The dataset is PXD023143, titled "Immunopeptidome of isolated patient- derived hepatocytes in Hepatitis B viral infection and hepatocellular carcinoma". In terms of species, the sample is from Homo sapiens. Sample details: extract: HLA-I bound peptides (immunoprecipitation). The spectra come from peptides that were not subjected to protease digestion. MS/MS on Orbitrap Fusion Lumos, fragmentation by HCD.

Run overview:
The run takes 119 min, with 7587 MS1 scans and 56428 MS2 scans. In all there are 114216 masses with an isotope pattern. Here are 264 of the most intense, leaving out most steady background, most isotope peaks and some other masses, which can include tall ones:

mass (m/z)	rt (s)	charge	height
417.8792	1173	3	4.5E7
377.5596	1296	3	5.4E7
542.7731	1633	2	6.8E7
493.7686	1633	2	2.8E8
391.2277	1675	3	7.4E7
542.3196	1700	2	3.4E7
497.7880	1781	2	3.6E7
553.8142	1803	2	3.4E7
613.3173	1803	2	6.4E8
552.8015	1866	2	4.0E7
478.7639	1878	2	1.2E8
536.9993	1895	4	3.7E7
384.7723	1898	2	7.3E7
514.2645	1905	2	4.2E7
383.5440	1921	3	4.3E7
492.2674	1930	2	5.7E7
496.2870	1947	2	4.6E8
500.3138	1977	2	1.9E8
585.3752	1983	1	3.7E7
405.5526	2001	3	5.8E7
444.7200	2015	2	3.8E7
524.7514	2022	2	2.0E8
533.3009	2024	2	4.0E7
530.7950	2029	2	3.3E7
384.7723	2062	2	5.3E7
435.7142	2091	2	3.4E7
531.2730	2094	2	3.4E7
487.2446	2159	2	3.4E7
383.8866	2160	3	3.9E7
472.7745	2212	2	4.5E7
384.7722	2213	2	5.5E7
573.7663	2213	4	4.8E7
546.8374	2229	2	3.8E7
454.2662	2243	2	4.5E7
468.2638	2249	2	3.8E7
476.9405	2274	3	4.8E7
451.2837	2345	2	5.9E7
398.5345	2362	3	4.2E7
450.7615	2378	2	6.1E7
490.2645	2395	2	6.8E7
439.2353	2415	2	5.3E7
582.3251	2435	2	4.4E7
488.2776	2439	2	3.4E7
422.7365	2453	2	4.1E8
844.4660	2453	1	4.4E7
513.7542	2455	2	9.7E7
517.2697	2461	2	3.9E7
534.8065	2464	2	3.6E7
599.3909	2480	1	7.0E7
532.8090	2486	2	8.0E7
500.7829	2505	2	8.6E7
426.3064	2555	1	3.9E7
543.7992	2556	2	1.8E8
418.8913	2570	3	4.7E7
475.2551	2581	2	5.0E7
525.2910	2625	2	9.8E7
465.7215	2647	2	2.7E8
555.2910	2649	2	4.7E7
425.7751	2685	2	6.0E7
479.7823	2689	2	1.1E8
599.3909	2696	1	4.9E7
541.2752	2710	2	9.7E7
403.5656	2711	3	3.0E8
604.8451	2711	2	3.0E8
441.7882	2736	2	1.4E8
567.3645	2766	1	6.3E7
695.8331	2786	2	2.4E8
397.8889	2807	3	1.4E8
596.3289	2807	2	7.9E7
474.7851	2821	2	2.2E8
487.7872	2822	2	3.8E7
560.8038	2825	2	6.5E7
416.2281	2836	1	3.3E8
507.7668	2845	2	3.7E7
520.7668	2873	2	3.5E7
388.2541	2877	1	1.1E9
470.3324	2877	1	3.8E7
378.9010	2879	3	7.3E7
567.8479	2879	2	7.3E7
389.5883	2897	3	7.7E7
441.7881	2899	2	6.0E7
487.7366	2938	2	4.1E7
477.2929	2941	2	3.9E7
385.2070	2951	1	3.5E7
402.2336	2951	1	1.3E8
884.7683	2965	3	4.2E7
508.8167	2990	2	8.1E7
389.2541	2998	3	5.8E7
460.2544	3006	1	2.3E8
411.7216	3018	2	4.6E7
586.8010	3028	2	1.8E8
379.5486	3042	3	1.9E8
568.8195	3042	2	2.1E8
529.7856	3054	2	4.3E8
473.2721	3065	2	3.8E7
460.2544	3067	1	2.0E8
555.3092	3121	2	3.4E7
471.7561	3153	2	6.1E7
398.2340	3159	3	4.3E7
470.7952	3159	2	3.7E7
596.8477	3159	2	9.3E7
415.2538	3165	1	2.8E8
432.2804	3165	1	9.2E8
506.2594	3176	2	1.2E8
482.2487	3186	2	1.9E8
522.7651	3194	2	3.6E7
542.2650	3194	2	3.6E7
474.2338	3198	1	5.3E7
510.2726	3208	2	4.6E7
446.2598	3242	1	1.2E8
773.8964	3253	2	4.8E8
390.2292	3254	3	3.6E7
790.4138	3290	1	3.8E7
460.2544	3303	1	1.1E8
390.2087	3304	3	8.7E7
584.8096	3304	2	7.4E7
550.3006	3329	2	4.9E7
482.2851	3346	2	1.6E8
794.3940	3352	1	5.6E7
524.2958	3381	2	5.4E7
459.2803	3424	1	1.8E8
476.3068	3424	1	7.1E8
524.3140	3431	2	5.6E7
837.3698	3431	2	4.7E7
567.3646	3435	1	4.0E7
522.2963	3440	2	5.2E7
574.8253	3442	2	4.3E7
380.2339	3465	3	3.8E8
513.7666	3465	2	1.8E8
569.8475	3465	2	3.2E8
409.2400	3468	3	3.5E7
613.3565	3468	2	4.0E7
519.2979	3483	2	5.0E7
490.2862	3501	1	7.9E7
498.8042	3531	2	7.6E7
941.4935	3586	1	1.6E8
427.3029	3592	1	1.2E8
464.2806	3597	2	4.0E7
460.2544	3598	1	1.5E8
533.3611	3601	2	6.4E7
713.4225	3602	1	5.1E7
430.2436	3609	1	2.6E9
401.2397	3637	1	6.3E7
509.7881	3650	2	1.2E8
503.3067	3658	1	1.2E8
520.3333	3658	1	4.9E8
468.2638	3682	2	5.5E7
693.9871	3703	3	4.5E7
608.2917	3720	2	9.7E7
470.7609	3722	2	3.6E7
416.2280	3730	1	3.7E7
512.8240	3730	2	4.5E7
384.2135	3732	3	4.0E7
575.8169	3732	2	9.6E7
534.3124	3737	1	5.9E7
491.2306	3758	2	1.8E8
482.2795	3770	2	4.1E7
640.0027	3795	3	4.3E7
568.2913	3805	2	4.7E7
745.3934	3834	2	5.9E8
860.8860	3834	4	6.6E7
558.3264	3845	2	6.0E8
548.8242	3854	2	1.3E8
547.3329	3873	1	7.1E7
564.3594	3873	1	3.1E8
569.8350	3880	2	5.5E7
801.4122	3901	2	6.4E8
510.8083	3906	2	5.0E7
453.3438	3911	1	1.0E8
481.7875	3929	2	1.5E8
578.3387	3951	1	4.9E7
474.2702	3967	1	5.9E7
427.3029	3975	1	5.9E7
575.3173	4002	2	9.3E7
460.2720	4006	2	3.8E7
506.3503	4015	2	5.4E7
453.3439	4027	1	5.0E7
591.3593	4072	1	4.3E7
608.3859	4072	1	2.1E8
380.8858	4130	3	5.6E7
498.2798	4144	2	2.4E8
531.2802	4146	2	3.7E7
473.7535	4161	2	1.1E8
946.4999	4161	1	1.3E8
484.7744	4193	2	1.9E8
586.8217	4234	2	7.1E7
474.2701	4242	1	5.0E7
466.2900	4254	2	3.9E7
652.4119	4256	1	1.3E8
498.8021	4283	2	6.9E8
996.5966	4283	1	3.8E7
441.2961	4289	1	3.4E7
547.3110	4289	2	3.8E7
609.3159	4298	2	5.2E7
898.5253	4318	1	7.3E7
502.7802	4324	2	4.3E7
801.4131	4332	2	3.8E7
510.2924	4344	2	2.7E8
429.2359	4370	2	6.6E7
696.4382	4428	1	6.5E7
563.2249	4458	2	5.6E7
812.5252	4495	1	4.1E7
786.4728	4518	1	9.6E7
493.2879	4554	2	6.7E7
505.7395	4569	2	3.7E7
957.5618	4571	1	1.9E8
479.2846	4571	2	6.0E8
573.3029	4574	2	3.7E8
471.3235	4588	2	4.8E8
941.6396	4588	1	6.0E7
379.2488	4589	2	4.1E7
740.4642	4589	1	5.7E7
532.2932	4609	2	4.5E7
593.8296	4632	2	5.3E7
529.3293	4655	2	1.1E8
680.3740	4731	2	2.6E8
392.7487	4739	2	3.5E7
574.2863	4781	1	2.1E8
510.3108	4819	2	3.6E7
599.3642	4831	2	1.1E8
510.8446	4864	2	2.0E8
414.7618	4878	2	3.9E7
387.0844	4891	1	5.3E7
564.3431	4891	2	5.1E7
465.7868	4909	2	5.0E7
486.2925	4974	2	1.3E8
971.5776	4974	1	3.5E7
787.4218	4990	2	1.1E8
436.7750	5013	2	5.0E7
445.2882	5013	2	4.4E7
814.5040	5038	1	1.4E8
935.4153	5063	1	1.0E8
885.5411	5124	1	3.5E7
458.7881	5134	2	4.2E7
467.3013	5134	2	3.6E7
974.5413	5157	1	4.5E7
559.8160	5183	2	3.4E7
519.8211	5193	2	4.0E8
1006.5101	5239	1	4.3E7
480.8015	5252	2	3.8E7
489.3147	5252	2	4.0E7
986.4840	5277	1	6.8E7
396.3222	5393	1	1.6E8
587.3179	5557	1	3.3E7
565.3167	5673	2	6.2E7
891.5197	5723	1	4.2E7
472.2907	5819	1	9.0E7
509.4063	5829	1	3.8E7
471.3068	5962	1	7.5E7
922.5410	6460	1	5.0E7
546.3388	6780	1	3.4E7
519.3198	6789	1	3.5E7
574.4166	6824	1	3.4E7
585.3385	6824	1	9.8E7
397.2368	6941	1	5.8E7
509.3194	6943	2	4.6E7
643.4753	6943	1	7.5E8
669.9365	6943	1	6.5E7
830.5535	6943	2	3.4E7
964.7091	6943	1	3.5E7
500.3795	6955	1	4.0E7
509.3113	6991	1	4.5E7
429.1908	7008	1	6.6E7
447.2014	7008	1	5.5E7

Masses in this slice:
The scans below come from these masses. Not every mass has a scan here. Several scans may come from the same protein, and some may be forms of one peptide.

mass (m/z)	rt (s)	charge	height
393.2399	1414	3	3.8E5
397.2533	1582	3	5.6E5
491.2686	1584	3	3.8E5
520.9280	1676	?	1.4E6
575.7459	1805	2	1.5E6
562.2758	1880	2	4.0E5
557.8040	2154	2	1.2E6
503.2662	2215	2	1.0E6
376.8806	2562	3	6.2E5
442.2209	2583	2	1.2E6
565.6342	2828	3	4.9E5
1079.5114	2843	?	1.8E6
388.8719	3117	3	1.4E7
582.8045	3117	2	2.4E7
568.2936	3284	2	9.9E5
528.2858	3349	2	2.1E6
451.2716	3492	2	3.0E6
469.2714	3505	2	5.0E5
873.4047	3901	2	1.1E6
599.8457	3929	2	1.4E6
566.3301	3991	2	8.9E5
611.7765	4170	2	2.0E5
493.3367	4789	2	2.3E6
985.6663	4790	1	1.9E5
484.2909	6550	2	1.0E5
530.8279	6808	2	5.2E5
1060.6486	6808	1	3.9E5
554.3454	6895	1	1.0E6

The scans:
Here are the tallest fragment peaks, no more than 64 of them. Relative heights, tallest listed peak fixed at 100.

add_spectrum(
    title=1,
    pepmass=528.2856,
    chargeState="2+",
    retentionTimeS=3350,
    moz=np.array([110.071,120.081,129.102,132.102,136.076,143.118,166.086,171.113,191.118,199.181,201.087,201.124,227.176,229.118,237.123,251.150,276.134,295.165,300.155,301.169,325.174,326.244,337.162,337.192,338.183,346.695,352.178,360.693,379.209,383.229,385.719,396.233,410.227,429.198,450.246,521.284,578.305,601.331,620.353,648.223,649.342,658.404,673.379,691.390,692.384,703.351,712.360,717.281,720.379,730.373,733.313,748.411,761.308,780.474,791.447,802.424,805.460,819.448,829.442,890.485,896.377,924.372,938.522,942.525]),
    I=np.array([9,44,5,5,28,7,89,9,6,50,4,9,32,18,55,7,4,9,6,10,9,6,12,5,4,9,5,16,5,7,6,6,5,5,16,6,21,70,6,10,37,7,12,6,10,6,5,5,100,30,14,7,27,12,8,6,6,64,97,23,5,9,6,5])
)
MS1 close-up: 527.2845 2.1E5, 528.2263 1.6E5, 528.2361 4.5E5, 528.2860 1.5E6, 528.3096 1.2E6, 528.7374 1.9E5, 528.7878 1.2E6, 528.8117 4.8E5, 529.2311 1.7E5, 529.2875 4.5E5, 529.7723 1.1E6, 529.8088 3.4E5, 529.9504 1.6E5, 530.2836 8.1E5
Suggested sequence: AQHLQAAVAF
Estimated confidence: 99%
Assignments: 720.379 -> b7, 166.086 -> y1, 819.448 -> b8, 237.123 -> y2, 120.081 -> imm. F, 649.342 -> b6, 890.485 -> b9, 578.305 -> b5, 450.246 -> b4, 360.693 -> b7(2+), 337.162 -> b3, 692.384 -> a7, 171.113 -> int AV, 325.174 -> b6(2+), 110.071 -> imm. H, 251.150 -> int HL, 143.118 -> int AV-CO, 703.351 -> b7-NH3, 802.424 -> b8-NH3, 410.227 -> b8(2+), 352.178 -> b7-NH3(2+), 379.209 -> int QHL
Likely interfering peptide: LIVEPSREL (2+), giving 132.102 -> y1, 227.176 -> b2, 326.244 -> b3, 601.331 -> y5, 730.373 -> y6, 829.442 -> y7, 942.525 -> y8

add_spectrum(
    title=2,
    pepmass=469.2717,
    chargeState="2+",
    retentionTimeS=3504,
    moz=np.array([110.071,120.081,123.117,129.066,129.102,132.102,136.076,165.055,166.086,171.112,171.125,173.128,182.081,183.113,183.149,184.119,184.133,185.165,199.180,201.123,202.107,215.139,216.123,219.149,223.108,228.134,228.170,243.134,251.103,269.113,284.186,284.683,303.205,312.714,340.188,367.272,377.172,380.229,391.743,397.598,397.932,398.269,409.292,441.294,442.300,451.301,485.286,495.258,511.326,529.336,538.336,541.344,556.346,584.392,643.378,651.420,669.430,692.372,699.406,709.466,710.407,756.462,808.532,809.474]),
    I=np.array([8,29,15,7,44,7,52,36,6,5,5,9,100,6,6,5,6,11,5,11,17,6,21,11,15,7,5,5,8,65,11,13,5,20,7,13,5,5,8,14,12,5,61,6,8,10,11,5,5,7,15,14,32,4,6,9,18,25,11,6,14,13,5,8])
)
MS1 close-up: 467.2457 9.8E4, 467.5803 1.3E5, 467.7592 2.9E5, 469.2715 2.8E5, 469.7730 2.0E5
Suggested sequence: GAVKLSISY
Estimated confidence: 99%
Assignments: 182.081 -> y1, 269.113 -> y2, 136.076 -> imm. Y, 556.346 -> b6, 669.430 -> b7, 538.336 -> b6-H2O, 710.407 -> y6, 756.462 -> b8, 451.301 -> b5-H2O, 651.420 -> b7-H2O, 251.103 -> y2-H2O, 442.300 -> int KLSI, 809.474 -> y7, 129.066 -> b2, 228.134 -> b3

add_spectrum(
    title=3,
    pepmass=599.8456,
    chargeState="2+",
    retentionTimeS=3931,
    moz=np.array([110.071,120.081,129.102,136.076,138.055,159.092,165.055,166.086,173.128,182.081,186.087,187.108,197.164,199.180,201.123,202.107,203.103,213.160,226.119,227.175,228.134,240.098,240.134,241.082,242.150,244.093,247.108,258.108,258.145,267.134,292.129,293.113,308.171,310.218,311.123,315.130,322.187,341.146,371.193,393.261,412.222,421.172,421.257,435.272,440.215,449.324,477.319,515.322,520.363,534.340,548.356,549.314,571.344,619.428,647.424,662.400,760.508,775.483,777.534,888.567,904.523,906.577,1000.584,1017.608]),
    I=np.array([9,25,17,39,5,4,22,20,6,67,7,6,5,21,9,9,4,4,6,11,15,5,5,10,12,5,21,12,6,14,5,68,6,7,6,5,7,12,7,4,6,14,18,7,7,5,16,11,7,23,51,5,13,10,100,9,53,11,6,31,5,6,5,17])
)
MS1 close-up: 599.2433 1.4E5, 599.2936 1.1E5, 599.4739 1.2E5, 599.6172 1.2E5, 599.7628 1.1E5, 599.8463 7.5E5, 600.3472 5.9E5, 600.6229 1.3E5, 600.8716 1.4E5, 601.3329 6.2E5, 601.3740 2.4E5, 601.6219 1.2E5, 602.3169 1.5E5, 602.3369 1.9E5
Suggested sequence: IIIHAVIQEY
Estimated confidence: 99%
Assignments: 647.424 -> b6, 293.113 -> y2-H2O, 182.081 -> y1, 760.508 -> b7, 548.356 -> b5, 136.076 -> imm. Y, 888.567 -> b8, 199.180 -> a2, 421.257 -> int IHAV, 1017.608 -> b9, 477.319 -> b4, 421.172 -> y3-H2O, 242.150 -> int IQ, 258.108 -> int QE, 227.175 -> b2, 619.428 -> a6, 110.071 -> imm. H, 520.363 -> a5, 371.193 -> int IQE, 322.187 -> int IHA, 435.272 -> int IIHA, 308.171 -> int HAV, 311.123 -> y2, 449.324 -> a4, 240.098 -> int QE-H2O, 1000.584 -> b9-NH3, 213.160 -> int VI

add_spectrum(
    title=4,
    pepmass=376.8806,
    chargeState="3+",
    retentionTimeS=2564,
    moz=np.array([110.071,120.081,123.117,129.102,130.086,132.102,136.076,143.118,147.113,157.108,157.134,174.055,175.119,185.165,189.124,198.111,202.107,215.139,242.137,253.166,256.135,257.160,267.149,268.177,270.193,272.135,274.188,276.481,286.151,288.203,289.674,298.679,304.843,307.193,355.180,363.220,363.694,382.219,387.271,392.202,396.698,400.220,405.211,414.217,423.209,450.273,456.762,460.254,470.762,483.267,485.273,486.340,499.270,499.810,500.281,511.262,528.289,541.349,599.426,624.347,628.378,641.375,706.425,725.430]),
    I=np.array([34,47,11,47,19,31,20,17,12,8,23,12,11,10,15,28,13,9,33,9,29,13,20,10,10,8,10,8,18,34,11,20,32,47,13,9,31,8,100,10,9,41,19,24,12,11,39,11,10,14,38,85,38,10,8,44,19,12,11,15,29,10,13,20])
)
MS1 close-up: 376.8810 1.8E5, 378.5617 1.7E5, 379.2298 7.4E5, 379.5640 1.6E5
Suggested sequence: REHFRTIGL
Estimated confidence: 99%
Assignments: 120.081 -> imm. F, 499.270 -> b8(2+), 110.071 -> imm. H, 363.694 -> b5(2+), 132.102 -> y1, 414.217 -> b6(2+), 405.211 -> b6-H2O(2+), 286.151 -> b2, 189.124 -> y2, 706.425 -> y6, 355.180 -> b5-NH3(2+), 541.349 -> y5-H2O, 423.209 -> b3, 470.762 -> b7(2+)

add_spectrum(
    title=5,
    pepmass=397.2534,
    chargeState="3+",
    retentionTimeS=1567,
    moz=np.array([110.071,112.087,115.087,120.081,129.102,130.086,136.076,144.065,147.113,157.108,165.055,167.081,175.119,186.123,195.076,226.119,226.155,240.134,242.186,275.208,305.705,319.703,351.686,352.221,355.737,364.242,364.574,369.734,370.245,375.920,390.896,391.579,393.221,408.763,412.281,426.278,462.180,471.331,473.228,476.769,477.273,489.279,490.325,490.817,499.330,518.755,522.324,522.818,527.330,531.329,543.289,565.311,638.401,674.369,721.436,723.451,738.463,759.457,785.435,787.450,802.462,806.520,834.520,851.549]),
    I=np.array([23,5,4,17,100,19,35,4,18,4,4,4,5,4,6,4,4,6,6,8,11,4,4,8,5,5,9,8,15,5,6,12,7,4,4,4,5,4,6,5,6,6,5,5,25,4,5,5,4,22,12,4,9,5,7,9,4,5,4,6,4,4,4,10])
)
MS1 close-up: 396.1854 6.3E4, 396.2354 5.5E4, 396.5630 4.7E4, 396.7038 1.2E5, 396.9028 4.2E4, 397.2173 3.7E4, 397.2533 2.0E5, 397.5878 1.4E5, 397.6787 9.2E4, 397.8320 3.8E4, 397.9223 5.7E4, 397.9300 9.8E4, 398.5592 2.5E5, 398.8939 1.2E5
Suggested sequence: KLRSGLM[+15.9949]IKK
Estimated confidence: 95%
Assignments: 129.102 -> y1-H2O, 499.330 -> y9-CH4SO(2+), 531.329 -> y9(2+), 130.086 -> y1-NH3, 147.113 -> y1, 391.579 -> prec-NH3(3+), 851.549 -> b8-CH4SO, 638.401 -> b6-NH3, 275.208 -> y2, 393.221 -> b7-NH3(2+), 242.186 -> b2, 375.920 -> prec-CH4SO(3+), 522.324 -> b9(2+), 112.087 -> imm. R-NH3, 522.818 -> y9-NH3(2+), 785.435 -> b7-NH3, 738.463 -> b7-CH4SO, 802.462 -> b7, 319.703 -> b6-NH3(2+), 471.331 -> y4-CH4SO

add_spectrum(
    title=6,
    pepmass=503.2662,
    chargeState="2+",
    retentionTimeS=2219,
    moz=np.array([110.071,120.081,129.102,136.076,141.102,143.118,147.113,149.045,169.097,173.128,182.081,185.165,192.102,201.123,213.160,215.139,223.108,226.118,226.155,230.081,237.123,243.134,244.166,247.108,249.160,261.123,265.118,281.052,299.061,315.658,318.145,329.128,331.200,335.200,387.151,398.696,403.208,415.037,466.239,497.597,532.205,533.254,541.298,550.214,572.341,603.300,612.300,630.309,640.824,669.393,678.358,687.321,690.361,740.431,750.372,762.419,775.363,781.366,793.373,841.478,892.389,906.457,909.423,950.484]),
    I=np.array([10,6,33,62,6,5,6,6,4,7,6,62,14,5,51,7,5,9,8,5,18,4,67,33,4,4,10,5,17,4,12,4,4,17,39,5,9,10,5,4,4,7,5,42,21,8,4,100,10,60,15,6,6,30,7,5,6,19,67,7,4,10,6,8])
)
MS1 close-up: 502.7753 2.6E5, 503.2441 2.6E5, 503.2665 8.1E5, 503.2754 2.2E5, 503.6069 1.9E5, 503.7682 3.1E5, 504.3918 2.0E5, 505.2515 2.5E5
Suggested sequence: VLYPSSDPK
Estimated confidence: 99%
Assignments: 630.309 -> y6, 244.166 -> y2, 793.373 -> y7, 136.076 -> imm. Y, 185.165 -> a2, 213.160 -> b2, 387.151 -> int PSSD, 129.102 -> y1-H2O, 906.457 -> y8, 226.155 -> y2-H2O, 533.254 -> y5, 775.363 -> y7-H2O, 147.113 -> y1, 315.658 -> y6(2+), 261.123 -> int YP, 612.300 -> y6-H2O
Likely interfering peptide: YTAPPLQSK (2+), giving 265.118 -> b2, 572.341 -> y5, 669.393 -> y6, 740.431 -> y7, 841.478 -> y8

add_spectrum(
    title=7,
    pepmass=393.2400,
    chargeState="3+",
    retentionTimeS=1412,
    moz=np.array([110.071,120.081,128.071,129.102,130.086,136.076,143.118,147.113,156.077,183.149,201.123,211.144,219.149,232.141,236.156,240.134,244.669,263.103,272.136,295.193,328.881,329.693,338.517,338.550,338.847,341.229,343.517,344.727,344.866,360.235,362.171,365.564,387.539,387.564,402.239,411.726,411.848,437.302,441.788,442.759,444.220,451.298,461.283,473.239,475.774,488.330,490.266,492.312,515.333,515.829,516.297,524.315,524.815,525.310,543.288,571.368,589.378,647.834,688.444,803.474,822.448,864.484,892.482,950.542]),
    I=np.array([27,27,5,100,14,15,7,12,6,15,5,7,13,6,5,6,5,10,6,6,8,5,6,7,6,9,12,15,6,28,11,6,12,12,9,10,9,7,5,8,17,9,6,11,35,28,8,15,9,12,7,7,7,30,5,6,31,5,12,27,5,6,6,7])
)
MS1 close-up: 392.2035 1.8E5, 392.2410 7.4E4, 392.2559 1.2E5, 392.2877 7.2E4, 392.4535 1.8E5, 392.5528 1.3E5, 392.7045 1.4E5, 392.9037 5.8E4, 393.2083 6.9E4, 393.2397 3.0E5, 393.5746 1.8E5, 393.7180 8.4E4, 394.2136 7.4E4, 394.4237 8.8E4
Suggested sequence: KVFDVTKGRK
Estimated confidence: 99%
Assignments: 129.102 -> y1-H2O, 475.774 -> y8(2+), 589.378 -> y5, 525.310 -> y9(2+), 360.235 -> y3, 488.330 -> y4, 120.081 -> imm. F, 803.474 -> y7, 344.727 -> y6(2+), 130.086 -> y1-NH3, 147.113 -> y1, 688.444 -> y6, 387.564 -> prec-NH3(3+), 362.171 -> int VFD, 473.239 -> b4-NH3, 263.103 -> int FD, 402.239 -> y7(2+), 490.266 -> b4, 950.542 -> y8, 211.144 -> b2-NH3, 295.193 -> y5(2+), 571.368 -> y5-H2O, 244.669 -> y4(2+), 201.123 -> int VT, 236.156 -> y4-NH3(2+)

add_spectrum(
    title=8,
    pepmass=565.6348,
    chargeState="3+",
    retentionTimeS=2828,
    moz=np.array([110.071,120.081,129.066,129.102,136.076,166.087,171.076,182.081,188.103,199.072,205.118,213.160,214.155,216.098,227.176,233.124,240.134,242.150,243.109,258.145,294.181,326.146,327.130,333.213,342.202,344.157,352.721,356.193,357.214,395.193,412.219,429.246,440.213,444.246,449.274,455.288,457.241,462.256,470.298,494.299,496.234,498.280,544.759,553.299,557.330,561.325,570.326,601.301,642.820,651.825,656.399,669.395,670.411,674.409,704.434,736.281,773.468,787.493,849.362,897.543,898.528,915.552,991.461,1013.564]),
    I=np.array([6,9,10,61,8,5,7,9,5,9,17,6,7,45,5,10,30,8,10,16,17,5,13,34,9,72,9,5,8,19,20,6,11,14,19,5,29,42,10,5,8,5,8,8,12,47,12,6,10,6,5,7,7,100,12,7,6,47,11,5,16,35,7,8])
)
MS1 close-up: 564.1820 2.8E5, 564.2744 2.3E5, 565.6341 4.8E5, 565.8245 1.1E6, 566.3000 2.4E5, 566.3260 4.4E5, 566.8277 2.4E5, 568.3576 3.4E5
Suggested sequence: NGHKPPGSSEPITVKF
Estimated confidence: 90%
Assignments: 294.181 -> y2, 704.434 -> y6, 642.820 -> b13-H2O(2+), 120.081 -> imm. F, 352.721 -> y6(2+), 544.759 -> b11(2+), 496.234 -> b10(2+), 991.461 -> b10, 601.301 -> b12(2+), 651.825 -> b13(2+), 110.071 -> imm. H, 494.299 -> y4, 166.087 -> y1

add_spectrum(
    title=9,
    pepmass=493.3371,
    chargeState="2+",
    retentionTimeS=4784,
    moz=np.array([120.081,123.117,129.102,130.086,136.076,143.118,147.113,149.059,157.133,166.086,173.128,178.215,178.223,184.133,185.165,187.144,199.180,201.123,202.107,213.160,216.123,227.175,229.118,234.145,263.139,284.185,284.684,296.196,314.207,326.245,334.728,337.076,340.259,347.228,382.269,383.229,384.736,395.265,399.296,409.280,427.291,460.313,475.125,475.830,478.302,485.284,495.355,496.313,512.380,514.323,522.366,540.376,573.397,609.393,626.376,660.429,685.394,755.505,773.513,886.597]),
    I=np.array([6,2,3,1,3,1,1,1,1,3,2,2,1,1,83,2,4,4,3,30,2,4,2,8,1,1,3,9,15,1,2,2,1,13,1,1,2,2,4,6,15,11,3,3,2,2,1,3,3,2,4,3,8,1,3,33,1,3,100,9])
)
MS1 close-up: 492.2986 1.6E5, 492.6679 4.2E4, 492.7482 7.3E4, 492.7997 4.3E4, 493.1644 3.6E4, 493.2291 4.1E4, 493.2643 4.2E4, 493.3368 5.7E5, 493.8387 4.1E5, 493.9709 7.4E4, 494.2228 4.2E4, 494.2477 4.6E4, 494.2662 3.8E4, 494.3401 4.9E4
Suggested sequence: VILSILLSK
Estimated confidence: 95%
Other candidates: VLLSLLSIK, probability 5%
More than one sequence is compatible with the scan.
Assignments (first sequence): 773.513 -> y7, 185.165 -> a2, 660.429 -> y6, 213.160 -> b2, 314.207 -> int ILS, 427.291 -> int ILSI, 347.228 -> y3, 460.313 -> y4, 886.597 -> y8, 296.196 -> int ILS-H2O, 234.145 -> y2, 573.397 -> y5, 199.180 -> int IL-CO, 201.123 -> int LS, 227.175 -> int IL, 129.102 -> y1-H2O, 755.505 -> y7-H2O, 173.128 -> int LS-CO, 395.265 -> b4-H2O, 130.086 -> y1-NH3, 147.113 -> y1, 340.259 -> int ILL, 326.245 -> b3

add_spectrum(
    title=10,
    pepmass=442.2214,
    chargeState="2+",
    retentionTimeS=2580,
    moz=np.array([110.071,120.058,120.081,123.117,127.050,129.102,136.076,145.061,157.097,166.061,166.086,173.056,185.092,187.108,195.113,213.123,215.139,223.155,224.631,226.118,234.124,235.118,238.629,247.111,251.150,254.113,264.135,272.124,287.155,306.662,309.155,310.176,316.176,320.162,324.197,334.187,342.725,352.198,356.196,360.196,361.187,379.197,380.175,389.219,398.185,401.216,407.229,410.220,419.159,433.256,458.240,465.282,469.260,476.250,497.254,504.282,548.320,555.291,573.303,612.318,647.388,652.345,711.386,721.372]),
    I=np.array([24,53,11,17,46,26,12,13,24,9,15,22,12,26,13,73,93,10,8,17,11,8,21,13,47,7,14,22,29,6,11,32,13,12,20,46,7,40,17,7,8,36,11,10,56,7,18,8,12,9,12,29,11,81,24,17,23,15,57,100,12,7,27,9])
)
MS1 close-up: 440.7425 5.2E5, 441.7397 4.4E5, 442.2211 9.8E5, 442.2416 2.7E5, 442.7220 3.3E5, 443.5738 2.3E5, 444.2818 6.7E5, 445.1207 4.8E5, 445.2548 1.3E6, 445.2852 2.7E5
Suggested sequence: GDVM[+15.9949]IHPV
Estimated confidence: 99%
Assignments: 612.318 -> y5, 215.139 -> y2, 398.185 -> int M[+15.9949]IH, 334.187 -> y3-H2O, 352.198 -> y3, 465.282 -> y4, 711.386 -> y6, 497.254 -> int VM[+15.9949]IH, 110.071 -> imm. H, 548.320 -> y5-CH4SO, 272.124 -> b3, 173.056 -> b2, 324.197 -> y6-CH4SO(2+), 356.196 -> y6(2+), 145.061 -> a2, 419.159 -> b4, 647.388 -> y6-CH4SO, 410.220 -> prec-CH4SO(2+), 254.113 -> b3-H2O, 360.196 -> int VM[+15.9949]I, 306.662 -> y5(2+)

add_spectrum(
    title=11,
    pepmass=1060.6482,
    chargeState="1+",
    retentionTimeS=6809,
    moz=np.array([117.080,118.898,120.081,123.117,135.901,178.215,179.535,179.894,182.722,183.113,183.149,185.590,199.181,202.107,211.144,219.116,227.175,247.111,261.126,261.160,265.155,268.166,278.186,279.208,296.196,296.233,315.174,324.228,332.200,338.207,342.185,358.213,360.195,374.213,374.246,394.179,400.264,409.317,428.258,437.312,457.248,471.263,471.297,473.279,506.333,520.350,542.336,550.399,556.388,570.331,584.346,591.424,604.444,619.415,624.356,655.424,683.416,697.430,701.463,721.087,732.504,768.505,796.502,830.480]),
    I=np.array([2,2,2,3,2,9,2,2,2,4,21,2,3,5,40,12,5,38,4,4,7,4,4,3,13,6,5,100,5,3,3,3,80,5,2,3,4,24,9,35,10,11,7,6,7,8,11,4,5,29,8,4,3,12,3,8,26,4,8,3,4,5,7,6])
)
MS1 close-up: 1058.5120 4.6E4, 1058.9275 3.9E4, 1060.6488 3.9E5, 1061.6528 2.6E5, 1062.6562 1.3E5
Suggested sequence: M[+15.9949]VLPLLIFV
Estimated confidence: 99%
Assignments: 324.228 -> int LPL, 360.195 -> b3, 247.111 -> b2, 437.312 -> int LPLL, 570.331 -> b5, 683.416 -> b6, 296.196 -> b3-CH4SO, 219.116 -> a2, 619.415 -> b6-CH4SO, 542.336 -> a5, 457.248 -> b4, 655.424 -> a6, 701.463 -> y6, 506.333 -> b5-CH4SO, 796.502 -> b7, 265.155 -> y2, 768.505 -> a7, 332.200 -> a3, 732.504 -> b7-CH4SO, 183.113 -> b2-CH4SO, 374.246 -> int LIF, 120.081 -> imm. F

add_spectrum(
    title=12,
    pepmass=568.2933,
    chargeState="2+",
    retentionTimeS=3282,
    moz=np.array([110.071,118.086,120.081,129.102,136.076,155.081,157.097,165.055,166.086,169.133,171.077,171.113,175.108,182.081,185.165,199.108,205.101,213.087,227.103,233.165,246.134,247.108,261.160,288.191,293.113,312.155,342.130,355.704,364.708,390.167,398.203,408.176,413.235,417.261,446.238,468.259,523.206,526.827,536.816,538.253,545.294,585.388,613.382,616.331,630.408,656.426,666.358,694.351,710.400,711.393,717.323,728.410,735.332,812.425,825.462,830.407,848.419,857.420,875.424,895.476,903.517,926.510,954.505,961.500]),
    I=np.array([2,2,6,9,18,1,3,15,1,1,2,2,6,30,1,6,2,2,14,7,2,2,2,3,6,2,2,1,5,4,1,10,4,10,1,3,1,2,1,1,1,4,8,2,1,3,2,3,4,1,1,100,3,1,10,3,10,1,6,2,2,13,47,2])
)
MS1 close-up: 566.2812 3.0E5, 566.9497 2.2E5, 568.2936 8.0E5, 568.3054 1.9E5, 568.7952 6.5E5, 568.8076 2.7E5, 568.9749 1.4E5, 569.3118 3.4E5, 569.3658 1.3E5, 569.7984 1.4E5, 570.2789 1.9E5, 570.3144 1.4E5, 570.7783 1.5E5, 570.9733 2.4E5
Suggested sequence: FIRPVDPEY
Estimated confidence: 99%
Assignments: 728.410 -> b6, 954.505 -> b8, 182.081 -> y1, 136.076 -> imm. Y, 227.103 -> int PE, 926.510 -> a8, 408.176 -> y3, 825.462 -> b7, 417.261 -> b3, 613.382 -> b5, 233.165 -> a2, 199.108 -> int PE-CO, 293.113 -> y2-H2O, 875.424 -> y7, 120.081 -> imm. F, 364.708 -> b6(2+), 413.235 -> b7(2+), 390.167 -> y3-H2O, 710.400 -> b6-H2O, 585.388 -> a5, 468.259 -> int RPVD, 312.155 -> int PVD, 342.130 -> int DPE, 213.087 -> int DP, 261.160 -> b2, 523.206 -> y4, 857.420 -> y7-H2O, 355.704 -> b6-H2O(2+), 538.253 -> int PVDPE

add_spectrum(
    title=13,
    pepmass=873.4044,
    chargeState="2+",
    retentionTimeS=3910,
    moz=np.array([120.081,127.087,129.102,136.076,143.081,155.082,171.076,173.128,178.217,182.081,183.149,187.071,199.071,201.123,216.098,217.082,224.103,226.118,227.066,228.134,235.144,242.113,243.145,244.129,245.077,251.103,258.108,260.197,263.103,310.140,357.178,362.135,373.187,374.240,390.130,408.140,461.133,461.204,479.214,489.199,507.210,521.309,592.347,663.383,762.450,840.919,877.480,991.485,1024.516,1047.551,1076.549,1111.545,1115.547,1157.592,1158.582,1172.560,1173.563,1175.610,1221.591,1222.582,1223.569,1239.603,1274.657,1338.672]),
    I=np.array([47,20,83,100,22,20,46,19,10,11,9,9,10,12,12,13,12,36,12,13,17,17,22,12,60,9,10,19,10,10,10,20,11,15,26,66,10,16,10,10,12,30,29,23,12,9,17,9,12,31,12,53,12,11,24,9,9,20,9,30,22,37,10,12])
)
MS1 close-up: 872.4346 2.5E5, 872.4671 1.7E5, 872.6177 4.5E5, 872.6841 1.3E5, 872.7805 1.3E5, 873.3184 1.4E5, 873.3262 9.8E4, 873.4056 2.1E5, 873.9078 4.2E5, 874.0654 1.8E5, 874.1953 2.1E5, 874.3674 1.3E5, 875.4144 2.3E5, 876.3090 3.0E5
Suggested sequence: EDYVQSM[+15.9949]DVAAFNKI
Estimated confidence: 99%
Assignments: 136.076 -> imm. Y, 408.140 -> b3, 245.077 -> b2, 1111.545 -> y10, 120.081 -> imm. F, 1239.603 -> y11, 1047.551 -> y10-CH4SO, 521.309 -> y4, 1222.582 -> y11-NH3, 592.347 -> y5, 390.130 -> b3-H2O, 663.383 -> y6, 143.081 -> int AA, 243.145 -> int NK, 1175.610 -> y11-CH4SO, 260.197 -> y2, 877.480 -> y8, 374.240 -> y3, 228.134 -> int VQ, 217.082 -> a2, 216.098 -> int QS, 762.450 -> y7, 1338.672 -> y12, 1024.516 -> y9, 227.066 -> b2-H2O, 507.210 -> b4, 357.178 -> int DVAA, 479.214 -> a4, 489.199 -> b4-H2O, 1221.591 -> y11-H2O

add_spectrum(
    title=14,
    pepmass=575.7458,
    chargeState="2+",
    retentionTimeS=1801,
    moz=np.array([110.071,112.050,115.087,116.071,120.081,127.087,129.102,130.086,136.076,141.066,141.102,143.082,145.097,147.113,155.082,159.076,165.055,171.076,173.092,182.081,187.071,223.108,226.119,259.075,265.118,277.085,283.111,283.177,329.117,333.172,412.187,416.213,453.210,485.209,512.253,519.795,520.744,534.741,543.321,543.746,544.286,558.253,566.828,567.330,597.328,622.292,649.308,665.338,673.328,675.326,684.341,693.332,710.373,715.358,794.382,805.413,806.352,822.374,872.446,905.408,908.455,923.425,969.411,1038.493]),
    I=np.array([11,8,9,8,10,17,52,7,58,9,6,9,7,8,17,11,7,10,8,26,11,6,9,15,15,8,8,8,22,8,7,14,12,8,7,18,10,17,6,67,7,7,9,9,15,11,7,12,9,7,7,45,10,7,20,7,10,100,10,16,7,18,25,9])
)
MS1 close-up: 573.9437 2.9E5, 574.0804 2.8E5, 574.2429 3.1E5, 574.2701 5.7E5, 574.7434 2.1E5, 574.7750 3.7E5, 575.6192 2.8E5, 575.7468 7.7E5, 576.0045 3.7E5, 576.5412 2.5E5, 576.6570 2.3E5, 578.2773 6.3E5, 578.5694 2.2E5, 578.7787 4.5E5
Suggested sequence: YSRNTAEM[+15.9949]Y
Estimated confidence: 99%
Assignments: 822.374 -> b7, 543.746 -> prec-CH4SO(2+), 136.076 -> imm. Y, 693.332 -> b6, 182.081 -> y1, 969.411 -> b8, 329.117 -> y2, 794.382 -> a7, 923.425 -> y8-CH4SO, 905.408 -> b8-CH4SO, 265.118 -> y2-CH4SO, 665.338 -> a6, 622.292 -> b5, 485.209 -> b8(2+), 675.326 -> b6-H2O, 223.108 -> a2

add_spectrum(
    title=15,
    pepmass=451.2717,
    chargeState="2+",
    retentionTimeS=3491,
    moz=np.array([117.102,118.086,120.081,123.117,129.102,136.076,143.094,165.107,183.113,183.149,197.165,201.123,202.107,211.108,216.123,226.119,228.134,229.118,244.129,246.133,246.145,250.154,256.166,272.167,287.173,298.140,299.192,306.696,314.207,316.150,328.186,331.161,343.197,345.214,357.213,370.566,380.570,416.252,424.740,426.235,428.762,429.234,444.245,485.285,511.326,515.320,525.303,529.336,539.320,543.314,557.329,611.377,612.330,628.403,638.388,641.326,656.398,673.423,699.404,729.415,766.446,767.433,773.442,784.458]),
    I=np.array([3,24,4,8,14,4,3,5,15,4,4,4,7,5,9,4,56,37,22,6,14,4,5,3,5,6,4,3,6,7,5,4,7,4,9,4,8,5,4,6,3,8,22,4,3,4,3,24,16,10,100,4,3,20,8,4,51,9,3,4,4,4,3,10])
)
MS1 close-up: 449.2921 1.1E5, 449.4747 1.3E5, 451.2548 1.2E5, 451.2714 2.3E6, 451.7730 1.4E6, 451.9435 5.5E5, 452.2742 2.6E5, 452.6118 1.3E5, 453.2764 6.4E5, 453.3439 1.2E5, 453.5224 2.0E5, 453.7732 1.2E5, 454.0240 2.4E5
Suggested sequence: KDSLIVQV
Estimated confidence: 99%
Assignments: 557.329 -> b5, 228.134 -> y2-H2O, 656.398 -> b6, 229.118 -> y2-NH3, 118.086 -> y1, 529.336 -> a5, 444.245 -> b4, 244.129 -> b2, 628.403 -> a6, 539.320 -> b5-H2O, 183.113 -> int SL-H2O, 246.145 -> y2, 784.458 -> b7, 429.234 -> int DSLI, 638.388 -> b6-H2O, 316.150 -> int DSL, 298.140 -> int DSL-H2O, 314.207 -> int SLI, 426.235 -> b4-H2O, 328.186 -> y3-NH3, 416.252 -> a4, 226.119 -> b2-H2O, 767.433 -> b7-NH3, 345.214 -> y3, 766.446 -> b7-H2O, 331.161 -> b3, 201.123 -> int SL, 773.442 -> y7

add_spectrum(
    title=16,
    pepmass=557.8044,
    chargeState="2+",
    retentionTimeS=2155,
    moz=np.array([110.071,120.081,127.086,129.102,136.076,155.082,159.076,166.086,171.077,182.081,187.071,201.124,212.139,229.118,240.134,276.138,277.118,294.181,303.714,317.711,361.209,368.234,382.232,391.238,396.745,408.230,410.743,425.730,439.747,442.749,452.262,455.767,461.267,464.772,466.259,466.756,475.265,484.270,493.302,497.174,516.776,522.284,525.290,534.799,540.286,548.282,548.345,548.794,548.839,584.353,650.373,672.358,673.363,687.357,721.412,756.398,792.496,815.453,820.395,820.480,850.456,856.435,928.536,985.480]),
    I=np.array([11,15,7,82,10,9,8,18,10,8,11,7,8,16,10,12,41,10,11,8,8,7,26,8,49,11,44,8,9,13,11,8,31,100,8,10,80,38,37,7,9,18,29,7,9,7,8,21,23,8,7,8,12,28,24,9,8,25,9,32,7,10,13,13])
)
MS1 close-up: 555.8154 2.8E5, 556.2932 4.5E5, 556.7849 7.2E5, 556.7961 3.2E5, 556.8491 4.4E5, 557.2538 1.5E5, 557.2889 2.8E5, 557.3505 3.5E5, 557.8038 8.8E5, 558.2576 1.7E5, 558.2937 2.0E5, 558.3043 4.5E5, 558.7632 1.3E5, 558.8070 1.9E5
Suggested sequence: ADLKRHVEF
Estimated confidence: 99%
Assignments: 464.772 -> y7(2+), 475.265 -> b8(2+), 410.743 -> b7(2+), 277.118 -> y2-H2O, 820.480 -> b7, 687.357 -> y5, 815.453 -> y6, 721.412 -> b6, 548.794 -> prec-H2O(2+), 522.284 -> y8(2+), 166.086 -> y1, 229.118 -> int DL, 120.081 -> imm. F, 928.536 -> y7, 187.071 -> b2, 110.071 -> imm. H, 408.230 -> y6(2+), 466.756 -> b8-NH3(2+), 159.076 -> a2, 361.209 -> b6(2+), 584.353 -> b5, 466.259 -> b8-H2O(2+), 455.767 -> y7-H2O(2+), 201.124 -> int DL-CO

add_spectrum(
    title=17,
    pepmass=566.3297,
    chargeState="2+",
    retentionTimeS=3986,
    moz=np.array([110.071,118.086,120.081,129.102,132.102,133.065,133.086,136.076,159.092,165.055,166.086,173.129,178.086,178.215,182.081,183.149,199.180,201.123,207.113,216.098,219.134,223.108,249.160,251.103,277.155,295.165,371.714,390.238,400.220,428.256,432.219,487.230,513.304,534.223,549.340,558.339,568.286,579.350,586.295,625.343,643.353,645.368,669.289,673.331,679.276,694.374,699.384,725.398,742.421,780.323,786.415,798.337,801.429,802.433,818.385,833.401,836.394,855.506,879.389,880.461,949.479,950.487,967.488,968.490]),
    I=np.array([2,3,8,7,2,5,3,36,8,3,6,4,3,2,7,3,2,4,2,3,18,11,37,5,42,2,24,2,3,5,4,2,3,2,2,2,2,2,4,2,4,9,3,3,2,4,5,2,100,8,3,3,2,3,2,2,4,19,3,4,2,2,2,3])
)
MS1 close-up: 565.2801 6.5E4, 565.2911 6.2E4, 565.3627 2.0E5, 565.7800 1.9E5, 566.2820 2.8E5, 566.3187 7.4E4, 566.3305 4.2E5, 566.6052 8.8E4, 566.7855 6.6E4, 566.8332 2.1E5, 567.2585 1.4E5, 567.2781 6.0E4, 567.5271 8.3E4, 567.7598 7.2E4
Suggested sequence: YLLPSGRINV
Estimated confidence: 99%
Assignments: 742.421 -> y7, 277.155 -> b2, 249.160 -> a2, 136.076 -> imm. Y, 371.714 -> y7(2+), 855.506 -> y8, 645.368 -> y6, 428.256 -> y8(2+), 118.086 -> y1, 558.339 -> y5, 725.398 -> y7-NH3, 390.238 -> b3, 625.343 -> int PSGRIN

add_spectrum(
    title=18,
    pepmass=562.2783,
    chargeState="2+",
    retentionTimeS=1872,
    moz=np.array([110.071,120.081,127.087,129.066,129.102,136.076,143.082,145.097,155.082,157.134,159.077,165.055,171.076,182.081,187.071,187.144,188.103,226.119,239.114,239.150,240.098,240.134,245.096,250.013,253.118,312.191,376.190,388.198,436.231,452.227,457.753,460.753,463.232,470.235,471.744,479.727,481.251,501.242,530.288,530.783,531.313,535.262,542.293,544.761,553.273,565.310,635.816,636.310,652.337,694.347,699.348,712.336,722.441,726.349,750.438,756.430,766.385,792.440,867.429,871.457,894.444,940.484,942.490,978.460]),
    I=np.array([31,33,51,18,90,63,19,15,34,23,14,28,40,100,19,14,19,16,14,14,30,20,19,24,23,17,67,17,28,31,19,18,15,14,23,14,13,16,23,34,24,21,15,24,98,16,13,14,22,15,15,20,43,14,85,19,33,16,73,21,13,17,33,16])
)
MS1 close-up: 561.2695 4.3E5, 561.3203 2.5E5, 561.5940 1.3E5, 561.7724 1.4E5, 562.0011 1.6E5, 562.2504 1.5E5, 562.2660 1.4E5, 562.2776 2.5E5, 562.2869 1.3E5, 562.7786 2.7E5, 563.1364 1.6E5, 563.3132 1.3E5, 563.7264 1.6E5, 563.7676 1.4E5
Suggested sequence: QQTNSIRNY
Estimated confidence: 99%
Assignments: 182.081 -> y1, 553.273 -> prec-H2O(2+), 867.429 -> y7, 136.076 -> imm. Y, 942.490 -> b8, 766.385 -> y6, 452.227 -> y3, 240.098 -> b2-NH3, 471.744 -> b8(2+), 652.337 -> y5, 565.310 -> y4, 978.460 -> y8-NH3, 463.232 -> b8-NH3(2+), 239.114 -> b2-H2O

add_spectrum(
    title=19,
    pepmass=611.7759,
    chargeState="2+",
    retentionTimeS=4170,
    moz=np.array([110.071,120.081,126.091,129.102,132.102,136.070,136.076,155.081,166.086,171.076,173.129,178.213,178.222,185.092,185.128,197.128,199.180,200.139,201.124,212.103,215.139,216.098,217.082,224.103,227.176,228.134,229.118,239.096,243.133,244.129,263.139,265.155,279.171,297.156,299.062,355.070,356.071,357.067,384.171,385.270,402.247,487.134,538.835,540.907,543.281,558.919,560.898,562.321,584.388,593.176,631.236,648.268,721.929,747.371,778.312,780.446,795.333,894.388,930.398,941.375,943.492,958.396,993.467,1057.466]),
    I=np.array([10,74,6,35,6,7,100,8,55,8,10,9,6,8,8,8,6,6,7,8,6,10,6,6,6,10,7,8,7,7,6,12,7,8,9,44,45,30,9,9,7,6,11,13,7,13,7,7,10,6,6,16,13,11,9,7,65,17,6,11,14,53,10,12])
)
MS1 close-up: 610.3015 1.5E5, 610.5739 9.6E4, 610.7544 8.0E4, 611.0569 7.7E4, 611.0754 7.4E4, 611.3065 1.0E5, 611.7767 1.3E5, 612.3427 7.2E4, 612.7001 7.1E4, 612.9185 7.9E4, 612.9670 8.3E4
Suggested sequence: KEM[+15.9949]ENFYVF
Estimated confidence: 99%
Assignments: 136.076 -> imm. Y, 120.081 -> imm. F, 795.333 -> b6, 166.086 -> y1, 958.396 -> b7, 648.268 -> b5, 1057.466 -> b8, 265.155 -> y2, 941.375 -> b7-NH3, 993.467 -> b8-CH4SO, 778.312 -> b6-NH3, 263.139 -> int YV, 930.398 -> a7, 631.236 -> b5-NH3

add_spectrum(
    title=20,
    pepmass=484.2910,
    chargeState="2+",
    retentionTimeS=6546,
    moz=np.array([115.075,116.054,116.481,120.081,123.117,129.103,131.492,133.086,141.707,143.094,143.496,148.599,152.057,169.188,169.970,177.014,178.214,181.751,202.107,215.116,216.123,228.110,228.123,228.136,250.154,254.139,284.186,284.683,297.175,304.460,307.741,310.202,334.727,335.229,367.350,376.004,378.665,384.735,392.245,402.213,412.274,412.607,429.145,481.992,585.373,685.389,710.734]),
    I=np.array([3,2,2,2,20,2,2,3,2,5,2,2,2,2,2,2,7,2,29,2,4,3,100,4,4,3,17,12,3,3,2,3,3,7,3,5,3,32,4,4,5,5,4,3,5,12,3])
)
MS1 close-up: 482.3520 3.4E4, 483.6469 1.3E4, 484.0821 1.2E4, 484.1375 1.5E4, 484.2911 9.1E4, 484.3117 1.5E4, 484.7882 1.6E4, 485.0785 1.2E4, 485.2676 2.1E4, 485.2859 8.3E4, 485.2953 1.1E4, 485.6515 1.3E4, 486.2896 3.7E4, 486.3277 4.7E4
Suggested sequence: none found

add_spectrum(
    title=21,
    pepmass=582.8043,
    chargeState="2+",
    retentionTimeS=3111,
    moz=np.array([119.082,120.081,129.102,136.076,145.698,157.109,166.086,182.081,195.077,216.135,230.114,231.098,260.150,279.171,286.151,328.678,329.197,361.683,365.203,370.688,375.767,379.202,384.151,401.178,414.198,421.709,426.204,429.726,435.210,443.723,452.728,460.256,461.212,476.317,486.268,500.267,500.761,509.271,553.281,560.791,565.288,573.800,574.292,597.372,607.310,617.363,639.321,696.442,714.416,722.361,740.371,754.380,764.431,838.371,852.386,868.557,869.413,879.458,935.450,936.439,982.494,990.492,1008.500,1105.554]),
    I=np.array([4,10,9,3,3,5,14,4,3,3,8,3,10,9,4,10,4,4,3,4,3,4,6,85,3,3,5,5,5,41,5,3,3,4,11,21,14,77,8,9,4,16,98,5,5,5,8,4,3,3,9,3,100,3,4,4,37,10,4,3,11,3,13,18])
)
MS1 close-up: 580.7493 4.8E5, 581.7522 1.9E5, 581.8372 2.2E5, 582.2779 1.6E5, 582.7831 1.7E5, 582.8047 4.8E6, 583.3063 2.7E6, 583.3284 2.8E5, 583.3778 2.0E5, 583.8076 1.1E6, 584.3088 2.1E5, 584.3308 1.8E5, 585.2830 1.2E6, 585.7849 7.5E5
Suggested sequence: REDVRTELF
Estimated confidence: 99%
Assignments: 764.431 -> y6, 574.292 -> prec-NH3(2+), 401.178 -> b3, 443.723 -> b7(2+), 869.413 -> b7-NH3, 500.267 -> b8(2+), 573.800 -> prec-H2O(2+), 166.086 -> y1, 1008.500 -> y8, 486.268 -> int VRTE, 982.494 -> b8-NH3, 879.458 -> y7, 120.081 -> imm. F, 328.678 -> b5(2+), 279.171 -> y2, 740.371 -> b6-NH3, 639.321 -> b5-NH3, 384.151 -> b3-NH3, 435.210 -> b7-NH3(2+), 370.688 -> b6-NH3(2+), 379.202 -> b6(2+), 286.151 -> b2, 231.098 -> int TE, 990.492 -> y8-H2O

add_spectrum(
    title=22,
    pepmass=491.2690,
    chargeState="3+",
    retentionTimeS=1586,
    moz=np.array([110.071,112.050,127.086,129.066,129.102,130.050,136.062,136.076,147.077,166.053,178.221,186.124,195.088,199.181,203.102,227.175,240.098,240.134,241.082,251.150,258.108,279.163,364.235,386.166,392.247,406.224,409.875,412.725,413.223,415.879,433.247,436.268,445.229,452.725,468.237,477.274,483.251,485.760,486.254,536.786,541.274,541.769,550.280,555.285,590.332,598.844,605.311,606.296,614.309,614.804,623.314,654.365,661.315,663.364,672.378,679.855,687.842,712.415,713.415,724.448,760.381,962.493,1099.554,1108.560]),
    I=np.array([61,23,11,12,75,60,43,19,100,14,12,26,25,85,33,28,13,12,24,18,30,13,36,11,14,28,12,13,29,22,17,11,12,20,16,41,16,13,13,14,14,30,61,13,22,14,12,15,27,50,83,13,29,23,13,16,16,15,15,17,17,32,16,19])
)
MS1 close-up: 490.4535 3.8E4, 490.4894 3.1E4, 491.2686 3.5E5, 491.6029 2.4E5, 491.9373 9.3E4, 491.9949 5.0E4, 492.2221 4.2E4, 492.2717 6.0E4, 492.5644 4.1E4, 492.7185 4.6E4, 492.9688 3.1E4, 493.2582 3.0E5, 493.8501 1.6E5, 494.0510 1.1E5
Suggested sequence: LLHGKYVKEQEQ
Estimated confidence: 99%
Assignments: 147.077 -> y1, 199.181 -> a2, 623.314 -> y10(2+), 110.071 -> imm. H, 130.050 -> y1-NH3, 614.804 -> y10-NH3(2+), 364.235 -> b3, 258.108 -> y2-H2O, 661.315 -> y5, 227.175 -> b2, 614.309 -> y10-H2O(2+), 186.124 -> int GK, 195.088 -> int HG, 663.364 -> b11(2+), 590.332 -> b10-NH3(2+), 415.879 -> y10(3+), 1108.560 -> y9, 136.076 -> imm. Y, 251.150 -> int LH, 760.381 -> y6, 679.855 -> y11(2+), 712.415 -> b6, 598.844 -> b10(2+), 654.365 -> b11-H2O(2+), 129.066 -> y1-H2O, 436.268 -> int LHGK, 386.166 -> y3-H2O

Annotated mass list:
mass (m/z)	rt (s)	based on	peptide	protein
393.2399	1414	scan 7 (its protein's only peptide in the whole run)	KVFDVTKGRK	PGRMC1 (rests on one peptide)
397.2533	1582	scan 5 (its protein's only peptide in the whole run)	KLRSGLM[+15.9949]IKK	IL33 (rests on one peptide)
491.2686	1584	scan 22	LLHGKYVKEQEQ	MICOS10
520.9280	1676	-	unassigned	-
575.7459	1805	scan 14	YSRNTAEM[+15.9949]Y	SGK1
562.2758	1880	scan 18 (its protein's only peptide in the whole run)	QQTNSIRNY	NBN (rests on one peptide)
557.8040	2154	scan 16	ADLKRHVEF	NRBF2
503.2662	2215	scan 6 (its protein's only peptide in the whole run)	VLYPSSDPK	SYNPO (rests on one peptide)
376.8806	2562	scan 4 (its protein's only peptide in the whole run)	REHFRTIGL	JRK (rests on one peptide)
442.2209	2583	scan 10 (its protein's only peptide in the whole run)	GDVM[+15.9949]IHPV	BOP1 (rests on one peptide)
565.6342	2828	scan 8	NGHKPPGSSEPITVKF	ELAVL1
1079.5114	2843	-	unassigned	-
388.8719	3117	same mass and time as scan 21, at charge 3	REDVRTELF	CLEC4G
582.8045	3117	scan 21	REDVRTELF	CLEC4G
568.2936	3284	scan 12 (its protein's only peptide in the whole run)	FIRPVDPEY	DHX40 (rests on one peptide)
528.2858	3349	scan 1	AQHLQAAVAF	IMP3
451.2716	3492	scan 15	KDSLIVQV	ITGB3
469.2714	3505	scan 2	GAVKLSISY	PIK3C2A
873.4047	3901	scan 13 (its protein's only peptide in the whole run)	EDYVQSM[+15.9949]DVAAFNKI	EEF1B2 (rests on one peptide)
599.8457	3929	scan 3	IIIHAVIQEY	TRAM1
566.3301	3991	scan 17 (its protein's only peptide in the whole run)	YLLPSGRINV	GOT1 (rests on one peptide)
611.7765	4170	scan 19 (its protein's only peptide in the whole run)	KEM[+15.9949]ENFYVF	AMIGO2 (rests on one peptide)
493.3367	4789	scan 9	VILSILLSK	CLEC4G
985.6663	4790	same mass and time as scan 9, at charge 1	VILSILLSK	CLEC4G
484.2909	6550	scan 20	unassigned	-
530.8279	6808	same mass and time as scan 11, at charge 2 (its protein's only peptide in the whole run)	M[+15.9949]VLPLLIFV	EMC7 (rests on one peptide)
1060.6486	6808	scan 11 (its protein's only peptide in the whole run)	M[+15.9949]VLPLLIFV	EMC7 (rests on one peptide)
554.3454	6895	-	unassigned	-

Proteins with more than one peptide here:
- Scans 9 and 21: 2 peptides of C-type lectin domain family 4 member G (CLEC4G, Q6UXB4). These scans cover residues 47-55 and 141-149 of its 293 residues.